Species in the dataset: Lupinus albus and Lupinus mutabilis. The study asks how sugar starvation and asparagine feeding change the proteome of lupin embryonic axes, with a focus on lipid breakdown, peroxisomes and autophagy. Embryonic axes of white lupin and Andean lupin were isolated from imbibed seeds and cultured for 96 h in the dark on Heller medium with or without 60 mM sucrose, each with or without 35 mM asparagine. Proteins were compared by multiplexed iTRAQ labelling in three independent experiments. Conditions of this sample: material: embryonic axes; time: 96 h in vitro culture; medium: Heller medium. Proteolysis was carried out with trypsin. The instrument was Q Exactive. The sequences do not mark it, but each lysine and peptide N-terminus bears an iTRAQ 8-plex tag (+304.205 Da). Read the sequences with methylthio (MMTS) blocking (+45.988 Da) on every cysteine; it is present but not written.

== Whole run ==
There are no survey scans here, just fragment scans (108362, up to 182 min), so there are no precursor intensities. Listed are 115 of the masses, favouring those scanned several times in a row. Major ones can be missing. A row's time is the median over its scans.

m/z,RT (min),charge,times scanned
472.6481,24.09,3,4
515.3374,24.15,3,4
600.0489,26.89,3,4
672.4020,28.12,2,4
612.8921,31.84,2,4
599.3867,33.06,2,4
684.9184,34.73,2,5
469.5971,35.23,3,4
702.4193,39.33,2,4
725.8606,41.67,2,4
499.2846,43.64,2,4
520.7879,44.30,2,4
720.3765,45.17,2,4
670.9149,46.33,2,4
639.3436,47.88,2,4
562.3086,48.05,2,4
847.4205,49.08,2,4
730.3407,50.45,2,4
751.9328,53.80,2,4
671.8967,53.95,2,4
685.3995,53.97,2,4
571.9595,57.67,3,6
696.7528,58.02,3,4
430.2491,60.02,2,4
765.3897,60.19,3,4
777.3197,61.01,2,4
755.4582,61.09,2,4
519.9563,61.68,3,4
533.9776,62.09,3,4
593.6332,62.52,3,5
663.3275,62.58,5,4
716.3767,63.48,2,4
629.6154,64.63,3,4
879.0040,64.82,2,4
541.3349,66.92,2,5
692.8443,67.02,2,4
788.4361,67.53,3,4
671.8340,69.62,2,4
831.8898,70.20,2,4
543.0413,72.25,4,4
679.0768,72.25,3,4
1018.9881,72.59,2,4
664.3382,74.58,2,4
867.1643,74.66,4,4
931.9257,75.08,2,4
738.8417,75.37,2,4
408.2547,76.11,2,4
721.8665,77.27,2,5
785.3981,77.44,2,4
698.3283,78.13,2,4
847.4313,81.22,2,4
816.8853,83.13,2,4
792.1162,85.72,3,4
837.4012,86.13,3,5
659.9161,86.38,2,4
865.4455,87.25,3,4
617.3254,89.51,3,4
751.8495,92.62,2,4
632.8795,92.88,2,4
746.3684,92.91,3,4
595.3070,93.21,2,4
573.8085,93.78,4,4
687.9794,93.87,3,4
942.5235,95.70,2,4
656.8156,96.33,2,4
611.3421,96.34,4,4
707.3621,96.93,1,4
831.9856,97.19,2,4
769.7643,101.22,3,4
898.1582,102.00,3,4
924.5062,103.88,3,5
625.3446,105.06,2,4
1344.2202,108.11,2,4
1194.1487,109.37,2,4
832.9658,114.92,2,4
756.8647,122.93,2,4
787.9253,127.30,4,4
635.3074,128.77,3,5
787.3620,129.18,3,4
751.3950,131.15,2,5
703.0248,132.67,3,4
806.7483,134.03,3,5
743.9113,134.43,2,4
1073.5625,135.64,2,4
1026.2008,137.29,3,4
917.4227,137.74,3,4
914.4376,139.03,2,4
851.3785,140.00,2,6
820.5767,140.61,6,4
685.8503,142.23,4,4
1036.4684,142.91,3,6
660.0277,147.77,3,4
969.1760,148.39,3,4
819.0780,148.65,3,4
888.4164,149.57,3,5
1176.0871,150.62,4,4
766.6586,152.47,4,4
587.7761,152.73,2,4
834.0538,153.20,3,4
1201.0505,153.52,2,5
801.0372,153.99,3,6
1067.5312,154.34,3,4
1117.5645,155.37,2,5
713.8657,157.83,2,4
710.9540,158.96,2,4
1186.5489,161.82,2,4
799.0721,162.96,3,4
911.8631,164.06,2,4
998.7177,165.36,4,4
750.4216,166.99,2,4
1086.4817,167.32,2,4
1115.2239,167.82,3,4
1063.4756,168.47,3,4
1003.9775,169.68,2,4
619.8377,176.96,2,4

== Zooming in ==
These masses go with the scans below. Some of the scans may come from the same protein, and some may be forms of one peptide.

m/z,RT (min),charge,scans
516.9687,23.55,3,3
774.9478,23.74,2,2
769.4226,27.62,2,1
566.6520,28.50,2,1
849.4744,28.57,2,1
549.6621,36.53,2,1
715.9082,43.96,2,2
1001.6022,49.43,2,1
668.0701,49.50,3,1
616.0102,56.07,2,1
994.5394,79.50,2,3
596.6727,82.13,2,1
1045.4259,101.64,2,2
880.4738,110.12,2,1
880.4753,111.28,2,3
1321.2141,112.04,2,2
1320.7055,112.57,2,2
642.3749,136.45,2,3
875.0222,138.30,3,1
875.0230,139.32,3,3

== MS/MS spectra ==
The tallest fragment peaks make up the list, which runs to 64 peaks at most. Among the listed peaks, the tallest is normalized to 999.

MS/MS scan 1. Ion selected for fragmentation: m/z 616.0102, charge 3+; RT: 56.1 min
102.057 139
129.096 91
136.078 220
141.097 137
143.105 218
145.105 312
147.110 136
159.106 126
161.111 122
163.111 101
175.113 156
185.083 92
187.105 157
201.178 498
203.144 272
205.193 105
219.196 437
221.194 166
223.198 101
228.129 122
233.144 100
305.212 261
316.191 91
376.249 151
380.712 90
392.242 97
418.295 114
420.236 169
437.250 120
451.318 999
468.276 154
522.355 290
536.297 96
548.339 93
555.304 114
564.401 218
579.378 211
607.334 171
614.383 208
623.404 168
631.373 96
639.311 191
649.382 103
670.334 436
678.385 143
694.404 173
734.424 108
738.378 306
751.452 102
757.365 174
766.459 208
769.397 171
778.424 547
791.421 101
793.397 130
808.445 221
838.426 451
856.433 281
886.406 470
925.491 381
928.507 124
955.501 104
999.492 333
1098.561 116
Sequence: ATATQ(deam)FINN(deam)GAK
Conf.: 99%
Matched peaks: 451.318 = y1+ | 522.355 = y2+ | 579.378 = y3+ | 694.404 = y4+ | 808.445 = y5+ | 376.249 = b1+ | 548.339 = b3+ | 649.382 = b4+ | 778.424 = b5+ | 925.491 = b6+ | 791.421 = y5-NH3+ | 631.373 = b4-H2O+ | 305.212 = cleaved tag

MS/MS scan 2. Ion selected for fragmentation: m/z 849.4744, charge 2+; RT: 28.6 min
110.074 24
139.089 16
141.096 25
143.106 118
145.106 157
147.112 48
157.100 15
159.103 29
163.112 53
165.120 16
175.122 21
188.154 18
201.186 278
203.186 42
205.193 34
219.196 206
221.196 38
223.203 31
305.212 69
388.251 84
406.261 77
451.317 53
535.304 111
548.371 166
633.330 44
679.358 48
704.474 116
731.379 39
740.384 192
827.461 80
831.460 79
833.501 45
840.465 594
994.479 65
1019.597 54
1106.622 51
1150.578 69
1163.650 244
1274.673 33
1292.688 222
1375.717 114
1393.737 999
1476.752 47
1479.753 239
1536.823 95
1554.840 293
Sequence: TEGSWERPK
Conf.: 99%
Matched peaks: 451.317 = y1+ | 548.371 = y2+ | 704.474 = y3+ | 1019.597 = y5+ | 1106.622 = y6+ | 1163.650 = y7+ | 1292.688 = y8+ | 406.261 = b1+ | 535.304 = b2+ | 679.358 = b4+ | 994.479 = b6+ | 1150.578 = b7+ | 1274.673 = y8-H2O+ | 840.465 = precursor-H2O++ | 305.212 = cleaved tag

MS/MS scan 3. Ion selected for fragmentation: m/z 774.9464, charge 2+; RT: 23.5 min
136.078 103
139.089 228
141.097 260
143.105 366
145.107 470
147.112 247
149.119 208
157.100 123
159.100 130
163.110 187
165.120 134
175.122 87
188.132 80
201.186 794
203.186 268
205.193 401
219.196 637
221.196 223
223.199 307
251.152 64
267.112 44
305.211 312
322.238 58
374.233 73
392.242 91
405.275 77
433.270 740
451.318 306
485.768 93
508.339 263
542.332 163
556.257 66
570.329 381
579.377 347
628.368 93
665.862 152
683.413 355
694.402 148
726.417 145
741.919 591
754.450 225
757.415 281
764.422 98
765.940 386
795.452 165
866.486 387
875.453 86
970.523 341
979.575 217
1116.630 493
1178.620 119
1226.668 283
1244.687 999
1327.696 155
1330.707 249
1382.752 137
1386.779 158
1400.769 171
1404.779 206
Sequence: QHLATDAGK
Conf.: 90%
Matched peaks: 451.318 = y1+ | 508.339 = y2+ | 579.377 = y3+ | 694.402 = y4+ | 795.452 = y5+ | 866.486 = y6+ | 979.575 = y7+ | 1116.630 = y8+ | 433.270 = b1+ | 570.329 = b2+ | 683.413 = b3+ | 754.450 = b4+ | 970.523 = b6+ | 485.768 = b6++ | 405.275 = a1+ | 542.332 = a2+ | 765.940 = precursor-H2O++ | 305.211 = cleaved tag

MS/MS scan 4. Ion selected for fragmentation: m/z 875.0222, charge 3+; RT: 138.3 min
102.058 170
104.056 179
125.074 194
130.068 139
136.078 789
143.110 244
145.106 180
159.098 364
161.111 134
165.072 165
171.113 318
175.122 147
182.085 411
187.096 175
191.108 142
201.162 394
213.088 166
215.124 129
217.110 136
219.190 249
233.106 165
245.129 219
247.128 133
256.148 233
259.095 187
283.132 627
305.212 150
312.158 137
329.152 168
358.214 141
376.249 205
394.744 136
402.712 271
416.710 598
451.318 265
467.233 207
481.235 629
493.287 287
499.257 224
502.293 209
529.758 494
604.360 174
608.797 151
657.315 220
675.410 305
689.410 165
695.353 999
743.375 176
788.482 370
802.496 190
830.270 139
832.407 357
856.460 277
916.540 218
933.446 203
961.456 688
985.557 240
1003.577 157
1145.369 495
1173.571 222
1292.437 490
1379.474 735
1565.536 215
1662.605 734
Sequence: STSDHEPWSFGEECEEVCR
Conf.: 99%
Matched peaks: 175.122 = y1+ | 830.270 = y6+ | 1145.369 = y9+ | 1292.437 = y10+ | 1379.474 = y11+ | 1565.536 = y12+ | 1662.605 = y13+ | 493.287 = b2+ | 695.353 = b4+ | 832.407 = b5+ | 416.710 = b5++ | 961.456 = b6+ | 481.235 = b6++ | 529.758 = b7++ | 657.315 = b9-H2O++ | 305.212 = cleaved tag

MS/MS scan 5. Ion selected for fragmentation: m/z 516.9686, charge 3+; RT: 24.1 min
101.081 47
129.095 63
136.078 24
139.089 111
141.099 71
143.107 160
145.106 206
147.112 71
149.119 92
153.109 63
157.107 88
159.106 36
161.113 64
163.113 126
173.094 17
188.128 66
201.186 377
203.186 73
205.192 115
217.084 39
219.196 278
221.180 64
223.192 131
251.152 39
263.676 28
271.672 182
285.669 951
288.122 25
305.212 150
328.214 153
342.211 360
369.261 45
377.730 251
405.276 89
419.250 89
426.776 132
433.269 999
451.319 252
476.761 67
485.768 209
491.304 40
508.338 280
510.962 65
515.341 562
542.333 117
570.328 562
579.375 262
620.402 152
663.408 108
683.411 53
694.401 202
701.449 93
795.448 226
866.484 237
Same neutral mass as scan 3, in a different charge state. Recurring here: scan 3's b3+, b6++, y1+, y2+, y3+, y4+, y5+ and y6+.
Sequence: QHLATDAGK
Conf.: 99%
Matched peaks: 451.319 = y1+ | 508.338 = y2+ | 579.375 = y3+ | 694.401 = y4+ | 795.448 = y5+ | 866.484 = y6+ | 433.269 = b1+ | 570.328 = b2+ | 285.669 = b2++ | 683.411 = b3+ | 342.211 = b3++ | 377.730 = b4++ | 485.768 = b6++ | 419.250 = b5-H2O++ | 476.761 = b6-H2O++ | 405.276 = a1+ | 542.333 = a2+ | 510.962 = precursor-H2O+++ | 305.212 = cleaved tag

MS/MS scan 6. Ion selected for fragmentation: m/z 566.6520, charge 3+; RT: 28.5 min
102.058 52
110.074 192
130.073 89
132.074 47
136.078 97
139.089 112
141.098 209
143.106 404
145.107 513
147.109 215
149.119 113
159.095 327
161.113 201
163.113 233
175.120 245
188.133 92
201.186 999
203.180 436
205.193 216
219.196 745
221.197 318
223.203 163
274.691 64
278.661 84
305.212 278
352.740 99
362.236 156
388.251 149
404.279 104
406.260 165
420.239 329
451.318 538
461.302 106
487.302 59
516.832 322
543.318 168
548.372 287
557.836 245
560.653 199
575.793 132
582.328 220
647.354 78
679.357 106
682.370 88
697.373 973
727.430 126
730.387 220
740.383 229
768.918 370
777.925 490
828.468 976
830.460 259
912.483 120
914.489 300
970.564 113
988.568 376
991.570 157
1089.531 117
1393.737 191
The same neutral mass as scan 2, in a different charge state and at about the same time. The peaks in common include that scan's b1+, b4+, y1+ and y2+.
Sequence: TEGSWERPK
Conf.: 90%
Matched peaks: 451.318 = y1+ | 548.372 = y2+ | 274.691 = y2++ | 352.740 = y3++ | 582.328 = y7++ | 406.260 = b1+ | 679.357 = b4+ | 575.793 = b7++ | 560.653 = precursor-H2O+++ | 305.212 = cleaved tag

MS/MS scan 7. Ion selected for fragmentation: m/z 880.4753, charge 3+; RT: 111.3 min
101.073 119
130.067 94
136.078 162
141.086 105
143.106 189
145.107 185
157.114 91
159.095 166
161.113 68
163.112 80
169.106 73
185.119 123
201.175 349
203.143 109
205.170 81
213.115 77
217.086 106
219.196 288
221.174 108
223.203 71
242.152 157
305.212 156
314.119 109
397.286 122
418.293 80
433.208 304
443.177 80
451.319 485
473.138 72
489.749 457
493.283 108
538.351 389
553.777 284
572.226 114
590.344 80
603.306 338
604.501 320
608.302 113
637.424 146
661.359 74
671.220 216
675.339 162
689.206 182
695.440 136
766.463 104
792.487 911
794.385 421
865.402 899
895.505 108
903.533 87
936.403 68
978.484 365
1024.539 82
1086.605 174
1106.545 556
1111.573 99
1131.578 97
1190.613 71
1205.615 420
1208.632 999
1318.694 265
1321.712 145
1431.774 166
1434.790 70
Sequence: GMDGEALQVILPSEEEVSK
Conf.: 99%
Matched peaks: 451.319 = y1+ | 538.351 = y2+ | 637.424 = y3+ | 766.463 = y4+ | 895.505 = y5+ | 1024.539 = y6+ | 1111.573 = y7+ | 1208.632 = y8+ | 1321.712 = y9+ | 661.359 = y9++ | 1434.790 = y10+ | 493.283 = b2+ | 608.302 = b3+ | 865.402 = b6+ | 978.484 = b7+ | 1106.545 = b8+ | 1205.615 = b9+ | 1318.694 = b10+ | 1431.774 = b11+ | 1190.613 = y8-H2O+ | 242.152 = internal LQ | 443.177 = internal PSEE | 305.212 = cleaved tag

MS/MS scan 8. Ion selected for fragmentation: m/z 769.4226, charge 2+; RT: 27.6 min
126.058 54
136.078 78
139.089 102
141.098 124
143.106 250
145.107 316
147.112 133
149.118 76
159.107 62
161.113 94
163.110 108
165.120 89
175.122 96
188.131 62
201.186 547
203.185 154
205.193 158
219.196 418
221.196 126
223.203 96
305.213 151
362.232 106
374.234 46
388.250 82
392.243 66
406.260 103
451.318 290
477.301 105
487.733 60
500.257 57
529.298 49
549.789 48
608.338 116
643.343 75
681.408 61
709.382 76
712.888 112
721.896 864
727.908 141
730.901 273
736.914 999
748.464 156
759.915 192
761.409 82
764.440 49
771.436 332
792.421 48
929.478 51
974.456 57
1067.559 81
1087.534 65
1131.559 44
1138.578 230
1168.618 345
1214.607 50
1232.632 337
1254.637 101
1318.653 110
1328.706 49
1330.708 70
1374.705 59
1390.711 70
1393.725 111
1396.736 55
Sequence: TAMTM(ox)TEK with an M+1 precursor
Conf.: 70%
Matched peaks: 451.318 = y1+ | 681.408 = y3+ | 929.478 = y5+ | 1131.559 = y7+ | 406.260 = b1+ | 477.301 = b2+ | 608.338 = b3+ | 709.382 = b4+ | 764.440 = y4-CH4SO+ | 792.421 = b5-CH4SO+ | 736.914 = precursor-CH4SO++ | 759.915 = precursor-H2O++ | 305.213 = cleaved tag

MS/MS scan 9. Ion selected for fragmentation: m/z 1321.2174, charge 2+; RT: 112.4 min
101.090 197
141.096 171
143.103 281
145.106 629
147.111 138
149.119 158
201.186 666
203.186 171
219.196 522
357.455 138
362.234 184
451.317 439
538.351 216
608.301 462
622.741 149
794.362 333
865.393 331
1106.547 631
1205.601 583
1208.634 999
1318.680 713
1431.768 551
Sequence: GMDGEALQVILPSEEEVSK with an M+2 precursor
Conf.: 99%
Matched peaks: 451.317 = y1+ | 538.351 = y2+ | 1208.634 = y8+ | 362.234 = b1+ | 608.301 = b3+ | 794.362 = b5+ | 865.393 = b6+ | 1106.547 = b8+ | 1205.601 = b9+ | 1318.680 = b10+ | 1431.768 = b11+

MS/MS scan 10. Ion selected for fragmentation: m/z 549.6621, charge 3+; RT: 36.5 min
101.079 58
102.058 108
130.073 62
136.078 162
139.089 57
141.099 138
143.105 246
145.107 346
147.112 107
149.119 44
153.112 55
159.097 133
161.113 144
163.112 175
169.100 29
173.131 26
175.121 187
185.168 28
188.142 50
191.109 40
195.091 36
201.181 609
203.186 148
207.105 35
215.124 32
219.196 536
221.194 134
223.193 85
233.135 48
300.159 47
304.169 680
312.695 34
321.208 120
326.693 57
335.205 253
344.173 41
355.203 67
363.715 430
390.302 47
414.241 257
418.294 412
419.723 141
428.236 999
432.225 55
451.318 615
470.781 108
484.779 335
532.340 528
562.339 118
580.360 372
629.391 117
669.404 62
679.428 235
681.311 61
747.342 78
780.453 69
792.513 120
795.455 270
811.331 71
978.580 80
Sequence: LNHGELVEK
Conf.: 99%
Matched peaks: 451.318 = y1+ | 580.360 = y2+ | 679.428 = y3+ | 792.513 = y4+ | 978.580 = y6+ | 418.294 = b1+ | 532.340 = b2+ | 669.404 = b3+ | 335.205 = b3++ | 363.715 = b4++ | 428.236 = b5++ | 484.779 = b6++ | 326.693 = b3-NH3++ | 355.203 = b4-NH3++ | 419.723 = b5-NH3++ | 390.302 = a1+

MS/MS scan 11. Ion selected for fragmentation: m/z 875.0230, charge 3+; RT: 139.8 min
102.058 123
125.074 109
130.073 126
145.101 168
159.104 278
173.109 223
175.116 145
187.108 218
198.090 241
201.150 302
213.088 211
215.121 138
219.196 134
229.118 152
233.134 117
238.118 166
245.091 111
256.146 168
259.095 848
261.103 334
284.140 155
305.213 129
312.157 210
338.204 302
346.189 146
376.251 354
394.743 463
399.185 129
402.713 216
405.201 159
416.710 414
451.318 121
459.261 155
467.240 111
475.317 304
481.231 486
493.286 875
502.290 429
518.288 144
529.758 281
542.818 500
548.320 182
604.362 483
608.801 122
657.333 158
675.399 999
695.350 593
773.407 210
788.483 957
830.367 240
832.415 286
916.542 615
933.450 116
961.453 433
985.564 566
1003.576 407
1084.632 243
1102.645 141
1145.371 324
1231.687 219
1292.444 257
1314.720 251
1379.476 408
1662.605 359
The same precursor as scan 4, but 2 min later. Recurring here: that scan's b6+, b6++, b7++, y1+, y9+, y10+, y11+ and y13+.
Sequence: STSDHEPWSFGEECEEVCR
Conf.: 99%
Matched peaks: 175.116 = y1+ | 1145.371 = y9+ | 1292.444 = y10+ | 1379.476 = y11+ | 1662.605 = y13+ | 493.286 = b2+ | 695.350 = b4+ | 832.415 = b5+ | 416.710 = b5++ | 961.453 = b6+ | 481.231 = b6++ | 529.758 = b7++ | 305.213 = cleaved tag

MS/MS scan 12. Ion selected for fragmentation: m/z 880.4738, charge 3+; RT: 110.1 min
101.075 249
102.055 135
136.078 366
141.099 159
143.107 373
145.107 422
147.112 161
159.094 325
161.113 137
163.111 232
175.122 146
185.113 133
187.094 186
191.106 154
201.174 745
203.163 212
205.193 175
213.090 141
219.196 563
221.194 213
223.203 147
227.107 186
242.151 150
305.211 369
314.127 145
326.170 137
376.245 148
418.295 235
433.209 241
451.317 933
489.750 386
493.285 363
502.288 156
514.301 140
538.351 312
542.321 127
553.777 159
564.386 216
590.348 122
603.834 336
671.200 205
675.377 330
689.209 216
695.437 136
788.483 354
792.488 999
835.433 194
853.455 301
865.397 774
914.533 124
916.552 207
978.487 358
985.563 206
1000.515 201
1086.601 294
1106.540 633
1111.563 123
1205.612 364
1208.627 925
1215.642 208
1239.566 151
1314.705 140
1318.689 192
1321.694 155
The same precursor as scan 7. Recurring here: scan 7's b8+, b9+, b10+, y1+, y2+, y7+, y8+ and y9+.
Sequence: GMDGEALQVILPSEEEVSK
Conf.: 99%
Matched peaks: 451.317 = y1+ | 538.351 = y2+ | 1111.563 = y7+ | 1208.627 = y8+ | 1321.694 = y9+ | 865.397 = b6+ | 978.487 = b7+ | 1106.540 = b8+ | 1205.612 = b9+ | 1318.689 = b10+ | 102.055 = Imm-E | 305.211 = cleaved tag

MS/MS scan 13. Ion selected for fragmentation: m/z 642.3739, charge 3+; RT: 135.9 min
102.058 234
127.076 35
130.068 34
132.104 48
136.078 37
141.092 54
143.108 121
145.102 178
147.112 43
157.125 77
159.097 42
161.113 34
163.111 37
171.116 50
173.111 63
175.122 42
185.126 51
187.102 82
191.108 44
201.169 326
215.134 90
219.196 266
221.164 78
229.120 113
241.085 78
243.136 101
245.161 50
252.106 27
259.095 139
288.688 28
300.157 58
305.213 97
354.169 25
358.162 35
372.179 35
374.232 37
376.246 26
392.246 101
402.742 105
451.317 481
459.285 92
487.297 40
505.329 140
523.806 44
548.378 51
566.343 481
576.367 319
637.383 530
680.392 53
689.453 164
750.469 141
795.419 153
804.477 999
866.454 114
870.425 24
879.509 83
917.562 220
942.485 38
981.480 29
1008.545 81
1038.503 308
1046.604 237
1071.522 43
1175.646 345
Sequence: SLALDIEELADK
Conf.: 99%
Matched peaks: 451.317 = y1+ | 566.343 = y2+ | 637.383 = y3+ | 750.469 = y4+ | 879.509 = y5+ | 1008.545 = y6+ | 392.246 = b1+ | 505.329 = b2+ | 576.367 = b3+ | 689.453 = b4+ | 804.477 = b5+ | 917.562 = b6+ | 1046.604 = b7+ | 1175.646 = b8+ | 229.120 = internal LD | 243.136 = internal IE | 259.095 = internal EE | 300.157 = internal ALD | 354.169 = internal IEE-H2O | 358.162 = internal DIE | 372.179 = internal IEE | 305.213 = cleaved tag

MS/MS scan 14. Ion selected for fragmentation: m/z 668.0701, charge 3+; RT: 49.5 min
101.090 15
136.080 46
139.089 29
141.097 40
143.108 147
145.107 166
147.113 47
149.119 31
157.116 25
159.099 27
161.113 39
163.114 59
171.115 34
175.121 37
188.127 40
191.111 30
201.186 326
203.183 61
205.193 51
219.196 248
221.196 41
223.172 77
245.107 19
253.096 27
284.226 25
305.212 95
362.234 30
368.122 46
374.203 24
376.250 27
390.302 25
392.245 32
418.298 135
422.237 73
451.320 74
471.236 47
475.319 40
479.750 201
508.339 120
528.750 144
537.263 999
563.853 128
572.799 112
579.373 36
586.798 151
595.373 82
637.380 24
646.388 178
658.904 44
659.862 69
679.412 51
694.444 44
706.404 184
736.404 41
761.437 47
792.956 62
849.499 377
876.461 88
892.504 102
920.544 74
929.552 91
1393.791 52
Sequence: LLDDDKVSGK
Conf.: 90%
Matched peaks: 451.320 = y1+ | 508.339 = y2+ | 595.373 = y3+ | 694.444 = y4+ | 736.404 = y8++ | 792.956 = y9++ | 418.298 = b1+ | 761.437 = b4+ | 876.461 = b5+ | 390.302 = a1+ | 305.212 = cleaved tag

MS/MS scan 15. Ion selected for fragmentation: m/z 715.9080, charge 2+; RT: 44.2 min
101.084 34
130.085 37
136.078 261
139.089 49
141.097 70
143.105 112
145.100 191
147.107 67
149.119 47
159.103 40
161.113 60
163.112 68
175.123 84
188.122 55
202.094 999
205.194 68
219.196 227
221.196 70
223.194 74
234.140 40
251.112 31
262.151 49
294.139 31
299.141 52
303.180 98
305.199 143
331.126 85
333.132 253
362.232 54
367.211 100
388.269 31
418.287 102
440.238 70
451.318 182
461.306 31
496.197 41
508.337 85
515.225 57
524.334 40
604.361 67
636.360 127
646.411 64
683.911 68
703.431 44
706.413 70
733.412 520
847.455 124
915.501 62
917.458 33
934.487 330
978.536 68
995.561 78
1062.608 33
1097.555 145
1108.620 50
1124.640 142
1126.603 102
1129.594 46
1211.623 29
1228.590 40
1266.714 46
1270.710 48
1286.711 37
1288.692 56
Sequence: no reliable match

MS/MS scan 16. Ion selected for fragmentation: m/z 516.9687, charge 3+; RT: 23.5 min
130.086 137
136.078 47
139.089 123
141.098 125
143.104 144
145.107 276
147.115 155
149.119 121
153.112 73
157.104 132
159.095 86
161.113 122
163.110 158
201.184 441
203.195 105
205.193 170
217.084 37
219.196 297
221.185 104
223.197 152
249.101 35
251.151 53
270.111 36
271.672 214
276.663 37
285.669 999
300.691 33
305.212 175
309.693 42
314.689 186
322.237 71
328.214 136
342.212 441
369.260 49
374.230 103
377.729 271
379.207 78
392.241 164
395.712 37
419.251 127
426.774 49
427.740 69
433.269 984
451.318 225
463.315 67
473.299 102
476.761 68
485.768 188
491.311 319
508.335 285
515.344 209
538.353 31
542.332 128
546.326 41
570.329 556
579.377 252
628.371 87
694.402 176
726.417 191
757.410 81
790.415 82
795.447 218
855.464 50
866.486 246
The same precursor as scan 5. The peaks in common include that scan's b4++, b6++, y1+, y2+, y3+, y4+, y5+ and y6+.
Sequence: QHLATDAGK
Conf.: 99%
Matched peaks: 451.318 = y1+ | 508.335 = y2+ | 579.377 = y3+ | 694.402 = y4+ | 795.447 = y5+ | 866.486 = y6+ | 433.269 = b1+ | 570.329 = b2+ | 285.669 = b2++ | 342.212 = b3++ | 377.729 = b4++ | 485.768 = b6++ | 491.311 = y2-NH3+ | 276.663 = b2-H2O++ | 419.251 = b5-H2O++ | 476.761 = b6-H2O++ | 542.332 = a2+ | 251.151 = internal HL | 305.212 = cleaved tag

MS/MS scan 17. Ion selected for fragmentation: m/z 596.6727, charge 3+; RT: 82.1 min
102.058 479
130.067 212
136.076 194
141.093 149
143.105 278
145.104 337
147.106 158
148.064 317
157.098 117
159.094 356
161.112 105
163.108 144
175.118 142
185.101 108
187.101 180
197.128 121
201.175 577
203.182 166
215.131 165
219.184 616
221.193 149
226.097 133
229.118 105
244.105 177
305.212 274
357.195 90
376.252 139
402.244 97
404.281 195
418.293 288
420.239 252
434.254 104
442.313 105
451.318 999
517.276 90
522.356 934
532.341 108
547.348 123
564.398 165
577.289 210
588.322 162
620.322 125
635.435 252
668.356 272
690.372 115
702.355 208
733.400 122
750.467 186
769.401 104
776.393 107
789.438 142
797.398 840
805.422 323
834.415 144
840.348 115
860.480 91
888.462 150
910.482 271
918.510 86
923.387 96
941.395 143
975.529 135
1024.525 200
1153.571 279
Sequence: DTFELNEIAK
Conf.: 99%
Matched peaks: 451.318 = y1+ | 522.356 = y2+ | 635.435 = y3+ | 420.239 = b1+ | 668.356 = b3+ | 797.398 = b4+ | 910.482 = b5+ | 1024.525 = b6+ | 1153.571 = b7+ | 769.401 = a4+ | 305.212 = cleaved tag

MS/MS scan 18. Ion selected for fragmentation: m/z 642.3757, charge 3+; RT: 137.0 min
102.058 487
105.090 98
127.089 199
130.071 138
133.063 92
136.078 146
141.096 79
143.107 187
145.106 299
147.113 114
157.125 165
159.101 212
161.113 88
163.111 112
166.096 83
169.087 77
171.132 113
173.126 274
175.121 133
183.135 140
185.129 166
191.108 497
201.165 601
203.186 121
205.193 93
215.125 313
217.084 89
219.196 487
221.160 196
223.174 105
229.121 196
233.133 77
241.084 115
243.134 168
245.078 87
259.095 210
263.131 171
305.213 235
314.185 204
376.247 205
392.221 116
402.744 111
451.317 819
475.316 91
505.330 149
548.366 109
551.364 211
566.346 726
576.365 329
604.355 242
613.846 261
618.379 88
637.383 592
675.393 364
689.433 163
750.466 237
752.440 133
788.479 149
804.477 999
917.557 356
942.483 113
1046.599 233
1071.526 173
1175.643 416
Same precursor as scan 13. Recurring here: scan 13's b5+, b6+, b7+, b8+, y1+, y2+, y3+ and y4+.
Sequence: SLALDIEELADK
Conf.: 99%
Matched peaks: 451.317 = y1+ | 566.346 = y2+ | 637.383 = y3+ | 750.466 = y4+ | 505.330 = b2+ | 576.365 = b3+ | 804.477 = b5+ | 917.557 = b6+ | 1046.599 = b7+ | 1175.643 = b8+ | 548.366 = a3+ | 305.213 = cleaved tag

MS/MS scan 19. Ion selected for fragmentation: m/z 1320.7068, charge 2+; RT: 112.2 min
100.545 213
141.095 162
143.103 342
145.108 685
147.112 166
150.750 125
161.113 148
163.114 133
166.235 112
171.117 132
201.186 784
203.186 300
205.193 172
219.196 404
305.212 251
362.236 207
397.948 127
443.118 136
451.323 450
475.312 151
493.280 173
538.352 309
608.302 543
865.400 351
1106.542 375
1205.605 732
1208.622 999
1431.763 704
Sequence: GMDGEALQVILPSEEEVSK with an M+1 precursor
Conf.: 99%
Matched peaks: 451.323 = y1+ | 538.352 = y2+ | 1208.622 = y8+ | 362.236 = b1+ | 493.280 = b2+ | 608.302 = b3+ | 865.400 = b6+ | 1106.542 = b8+ | 1205.605 = b9+ | 1431.763 = b11+ | 305.212 = cleaved tag

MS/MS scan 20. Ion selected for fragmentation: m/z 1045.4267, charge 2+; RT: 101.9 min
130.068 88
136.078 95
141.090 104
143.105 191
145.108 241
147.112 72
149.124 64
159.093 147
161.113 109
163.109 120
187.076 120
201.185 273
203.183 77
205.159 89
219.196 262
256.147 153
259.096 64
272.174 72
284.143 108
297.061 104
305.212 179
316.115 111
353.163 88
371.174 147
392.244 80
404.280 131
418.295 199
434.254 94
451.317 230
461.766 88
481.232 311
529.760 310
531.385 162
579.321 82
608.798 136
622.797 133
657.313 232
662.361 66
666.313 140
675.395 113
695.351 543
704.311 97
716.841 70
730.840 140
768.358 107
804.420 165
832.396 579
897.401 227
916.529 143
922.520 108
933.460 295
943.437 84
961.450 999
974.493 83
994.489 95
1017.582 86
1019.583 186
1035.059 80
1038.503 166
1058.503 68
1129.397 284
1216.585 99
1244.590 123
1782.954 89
Compared with scan 4, this peptide measures about 533.21 Da lighter. Shared peaks include scan 4's b4+, b6+ and b7++. Shifted by that mass: that scan's y6+ to 297.061 (y2+ here), y13+ to 1129.397 (y9+ here).
Sequence: STSDHEPWSFGEECE
Conf.: 99%
Matched peaks: 297.061 = y2+ | 1129.397 = y9+ | 392.244 = b1+ | 695.351 = b4+ | 961.450 = b6+ | 1058.503 = b7+ | 529.760 = b7++ | 1244.590 = b8+ | 622.797 = b8++ | 666.313 = b9++ | 768.358 = b11++ | 897.401 = b13++ | 943.437 = b6-H2O+ | 657.313 = b9-H2O++ | 730.840 = b10-H2O++ | 933.460 = a6+ | 1216.585 = a8+ | 316.115 = internal GEE | 353.163 = internal PWS-H2O | 371.174 = internal PWS | 159.093 = Imm-W | 305.212 = cleaved tag

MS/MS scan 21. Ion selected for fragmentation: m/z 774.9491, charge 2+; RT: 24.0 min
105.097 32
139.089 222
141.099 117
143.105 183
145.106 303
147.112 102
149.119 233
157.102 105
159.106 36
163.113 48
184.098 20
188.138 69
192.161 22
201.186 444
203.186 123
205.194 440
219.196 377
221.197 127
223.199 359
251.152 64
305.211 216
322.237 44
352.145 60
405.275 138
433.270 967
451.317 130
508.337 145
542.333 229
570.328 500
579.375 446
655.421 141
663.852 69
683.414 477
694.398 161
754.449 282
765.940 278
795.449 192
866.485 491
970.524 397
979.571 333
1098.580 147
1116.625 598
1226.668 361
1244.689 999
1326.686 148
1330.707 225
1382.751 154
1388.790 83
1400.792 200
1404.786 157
The same neutral mass as scan 5, at another charge and at about the same time. Recurring here: that scan's b2+, b3+, y1+, y2+, y3+, y4+, y5+ and y6+.
Sequence: QHLATDAGK
Conf.: 99%
Matched peaks: 451.317 = y1+ | 508.337 = y2+ | 579.375 = y3+ | 694.398 = y4+ | 795.449 = y5+ | 866.485 = y6+ | 979.571 = y7+ | 1116.625 = y8+ | 433.270 = b1+ | 570.328 = b2+ | 683.414 = b3+ | 754.449 = b4+ | 970.524 = b6+ | 1098.580 = b8+ | 405.275 = a1+ | 542.333 = a2+ | 655.421 = a3+ | 765.940 = precursor-H2O++ | 251.152 = internal HL | 305.211 = cleaved tag

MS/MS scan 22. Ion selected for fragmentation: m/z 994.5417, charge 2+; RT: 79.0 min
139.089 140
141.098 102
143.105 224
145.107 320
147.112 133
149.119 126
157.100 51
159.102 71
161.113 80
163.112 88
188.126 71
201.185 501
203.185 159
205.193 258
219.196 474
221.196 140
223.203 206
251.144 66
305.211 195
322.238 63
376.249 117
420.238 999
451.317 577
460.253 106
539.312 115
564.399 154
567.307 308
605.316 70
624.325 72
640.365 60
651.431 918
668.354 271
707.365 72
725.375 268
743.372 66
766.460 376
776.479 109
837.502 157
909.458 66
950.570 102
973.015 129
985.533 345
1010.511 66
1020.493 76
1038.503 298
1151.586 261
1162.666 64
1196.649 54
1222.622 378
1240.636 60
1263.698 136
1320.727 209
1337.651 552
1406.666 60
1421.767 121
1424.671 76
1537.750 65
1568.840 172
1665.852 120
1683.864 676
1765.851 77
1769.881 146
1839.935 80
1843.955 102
Sequence: DFNEEEVGLSLK
Conf.: 40%
Other contenders: DFNEEVEGLSLK (confidence 5%)
The order of two neighbouring residues is in doubt.
Matched peaks, assuming the first: 451.317 = y1+ | 564.399 = y2+ | 651.431 = y3+ | 1421.767 = y10+ | 1568.840 = y11+ | 420.238 = b1+ | 567.307 = b2+ | 1337.651 = b9+ | 1424.671 = b10+ | 1537.750 = b11+ | 1406.666 = b10-H2O+ | 539.312 = a2+ | 985.533 = precursor-H2O++ | 305.211 = cleaved tag

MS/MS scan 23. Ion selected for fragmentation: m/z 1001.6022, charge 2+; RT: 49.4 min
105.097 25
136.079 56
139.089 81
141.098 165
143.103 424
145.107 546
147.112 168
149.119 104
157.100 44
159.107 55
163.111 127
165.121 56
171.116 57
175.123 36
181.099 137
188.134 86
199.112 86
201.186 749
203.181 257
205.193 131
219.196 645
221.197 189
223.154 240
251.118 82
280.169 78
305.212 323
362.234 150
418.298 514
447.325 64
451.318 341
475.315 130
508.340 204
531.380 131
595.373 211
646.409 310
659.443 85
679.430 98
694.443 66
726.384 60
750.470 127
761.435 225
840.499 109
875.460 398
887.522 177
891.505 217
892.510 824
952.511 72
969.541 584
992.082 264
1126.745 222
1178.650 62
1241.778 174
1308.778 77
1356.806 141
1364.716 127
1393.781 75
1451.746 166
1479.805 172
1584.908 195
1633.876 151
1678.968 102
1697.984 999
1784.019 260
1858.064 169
Same neutral mass as scan 14, at another charge and at about the same time. Shared peaks include that scan's b1+, b4+, y1+, y2+, y3+ and y4+.
Sequence: LLDDDKVSGK
Conf.: 99%
Matched peaks: 451.318 = y1+ | 508.340 = y2+ | 595.373 = y3+ | 694.443 = y4+ | 1126.745 = y5+ | 1241.778 = y6+ | 1356.806 = y7+ | 1584.908 = y9+ | 418.298 = b1+ | 531.380 = b2+ | 646.409 = b3+ | 761.435 = b4+ | 1308.778 = b6+ | 305.212 = cleaved tag

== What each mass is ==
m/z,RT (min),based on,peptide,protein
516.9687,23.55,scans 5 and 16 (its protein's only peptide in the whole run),QHLATDAGK,Putative hydro-lyase (A0A6A4NG54) (rests on one peptide)
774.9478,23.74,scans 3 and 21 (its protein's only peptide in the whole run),QHLATDAGK,Putative hydro-lyase (A0A6A4NG54) (rests on one peptide)
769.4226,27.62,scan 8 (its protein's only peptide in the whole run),TAMTM(ox)TEK with an M+1 precursor (uncertain),"Putative 3-isopropylmalate dehydratase (A0A6A4NEU7), if the peptide is right (rests on one peptide)"
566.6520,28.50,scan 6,TEGSWERPK,Alpha-glucosidase (A0AAV1YCJ4)
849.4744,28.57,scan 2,TEGSWERPK,Alpha-glucosidase (A0AAV1YCJ4)
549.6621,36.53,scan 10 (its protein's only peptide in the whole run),LNHGELVEK,4-hydroxy-3-methylbut-2-enyl diphosphate reductase (A0A6A4QR62) (rests on one peptide)
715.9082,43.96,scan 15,unknown,-
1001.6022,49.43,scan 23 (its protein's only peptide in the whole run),LLDDDKVSGK,Aldehyde dehydrogenase (A0A6A5NYW0) (rests on one peptide)
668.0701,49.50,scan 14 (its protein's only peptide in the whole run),LLDDDKVSGK,Aldehyde dehydrogenase (A0A6A5NYW0) (rests on one peptide)
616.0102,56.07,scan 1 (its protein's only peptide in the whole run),ATATQ(deam)FINN(deam)GAK,Putative secoisolariciresinol dehydrogenase (A0A6A4QXE1) (rests on one peptide)
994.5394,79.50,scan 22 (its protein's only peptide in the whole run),DFNEEEVGLSLK (only a guess),"Inositol-tetrakisphosphate 1-kinase (A0AAV1XUM2), if the peptide is right (rests on one peptide)"
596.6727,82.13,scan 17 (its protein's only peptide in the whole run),DTFELNEIAK,RING-type E3 ubiquitin transferase (A0A6A4NYT5) (rests on one peptide)
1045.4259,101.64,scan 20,STSDHEPWSFGEECE,Alpha-glucosidase (A0AAV1YCJ4)
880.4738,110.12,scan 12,GMDGEALQVILPSEEEVSK,Alpha-glucosidase (A0AAV1YCJ4)
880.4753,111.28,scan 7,GMDGEALQVILPSEEEVSK,Alpha-glucosidase (A0AAV1YCJ4)
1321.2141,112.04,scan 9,GMDGEALQVILPSEEEVSK with an M+2 precursor,Alpha-glucosidase (A0AAV1YCJ4)
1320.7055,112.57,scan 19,GMDGEALQVILPSEEEVSK with an M+1 precursor,Alpha-glucosidase (A0AAV1YCJ4)
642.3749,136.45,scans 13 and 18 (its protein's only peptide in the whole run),SLALDIEELADK,AB hydrolase-1 domain-containing protein (A0AAV1WKX2) (rests on one peptide)
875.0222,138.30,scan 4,STSDHEPWSFGEECEEVCR,Alpha-glucosidase (A0AAV1YCJ4)
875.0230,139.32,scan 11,STSDHEPWSFGEECEEVCR,Alpha-glucosidase (A0AAV1YCJ4)

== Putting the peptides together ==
- Scans 2, 4, 6, 7, 9, 11, 12, 19 and 20: 4 peptides of Alpha-glucosidase (LLUT_LOCUS32685, A0AAV1YCJ4, Lupinus luteus). These scans cover residues 544-562, 732-740 and 759-777 of its 1047 residues.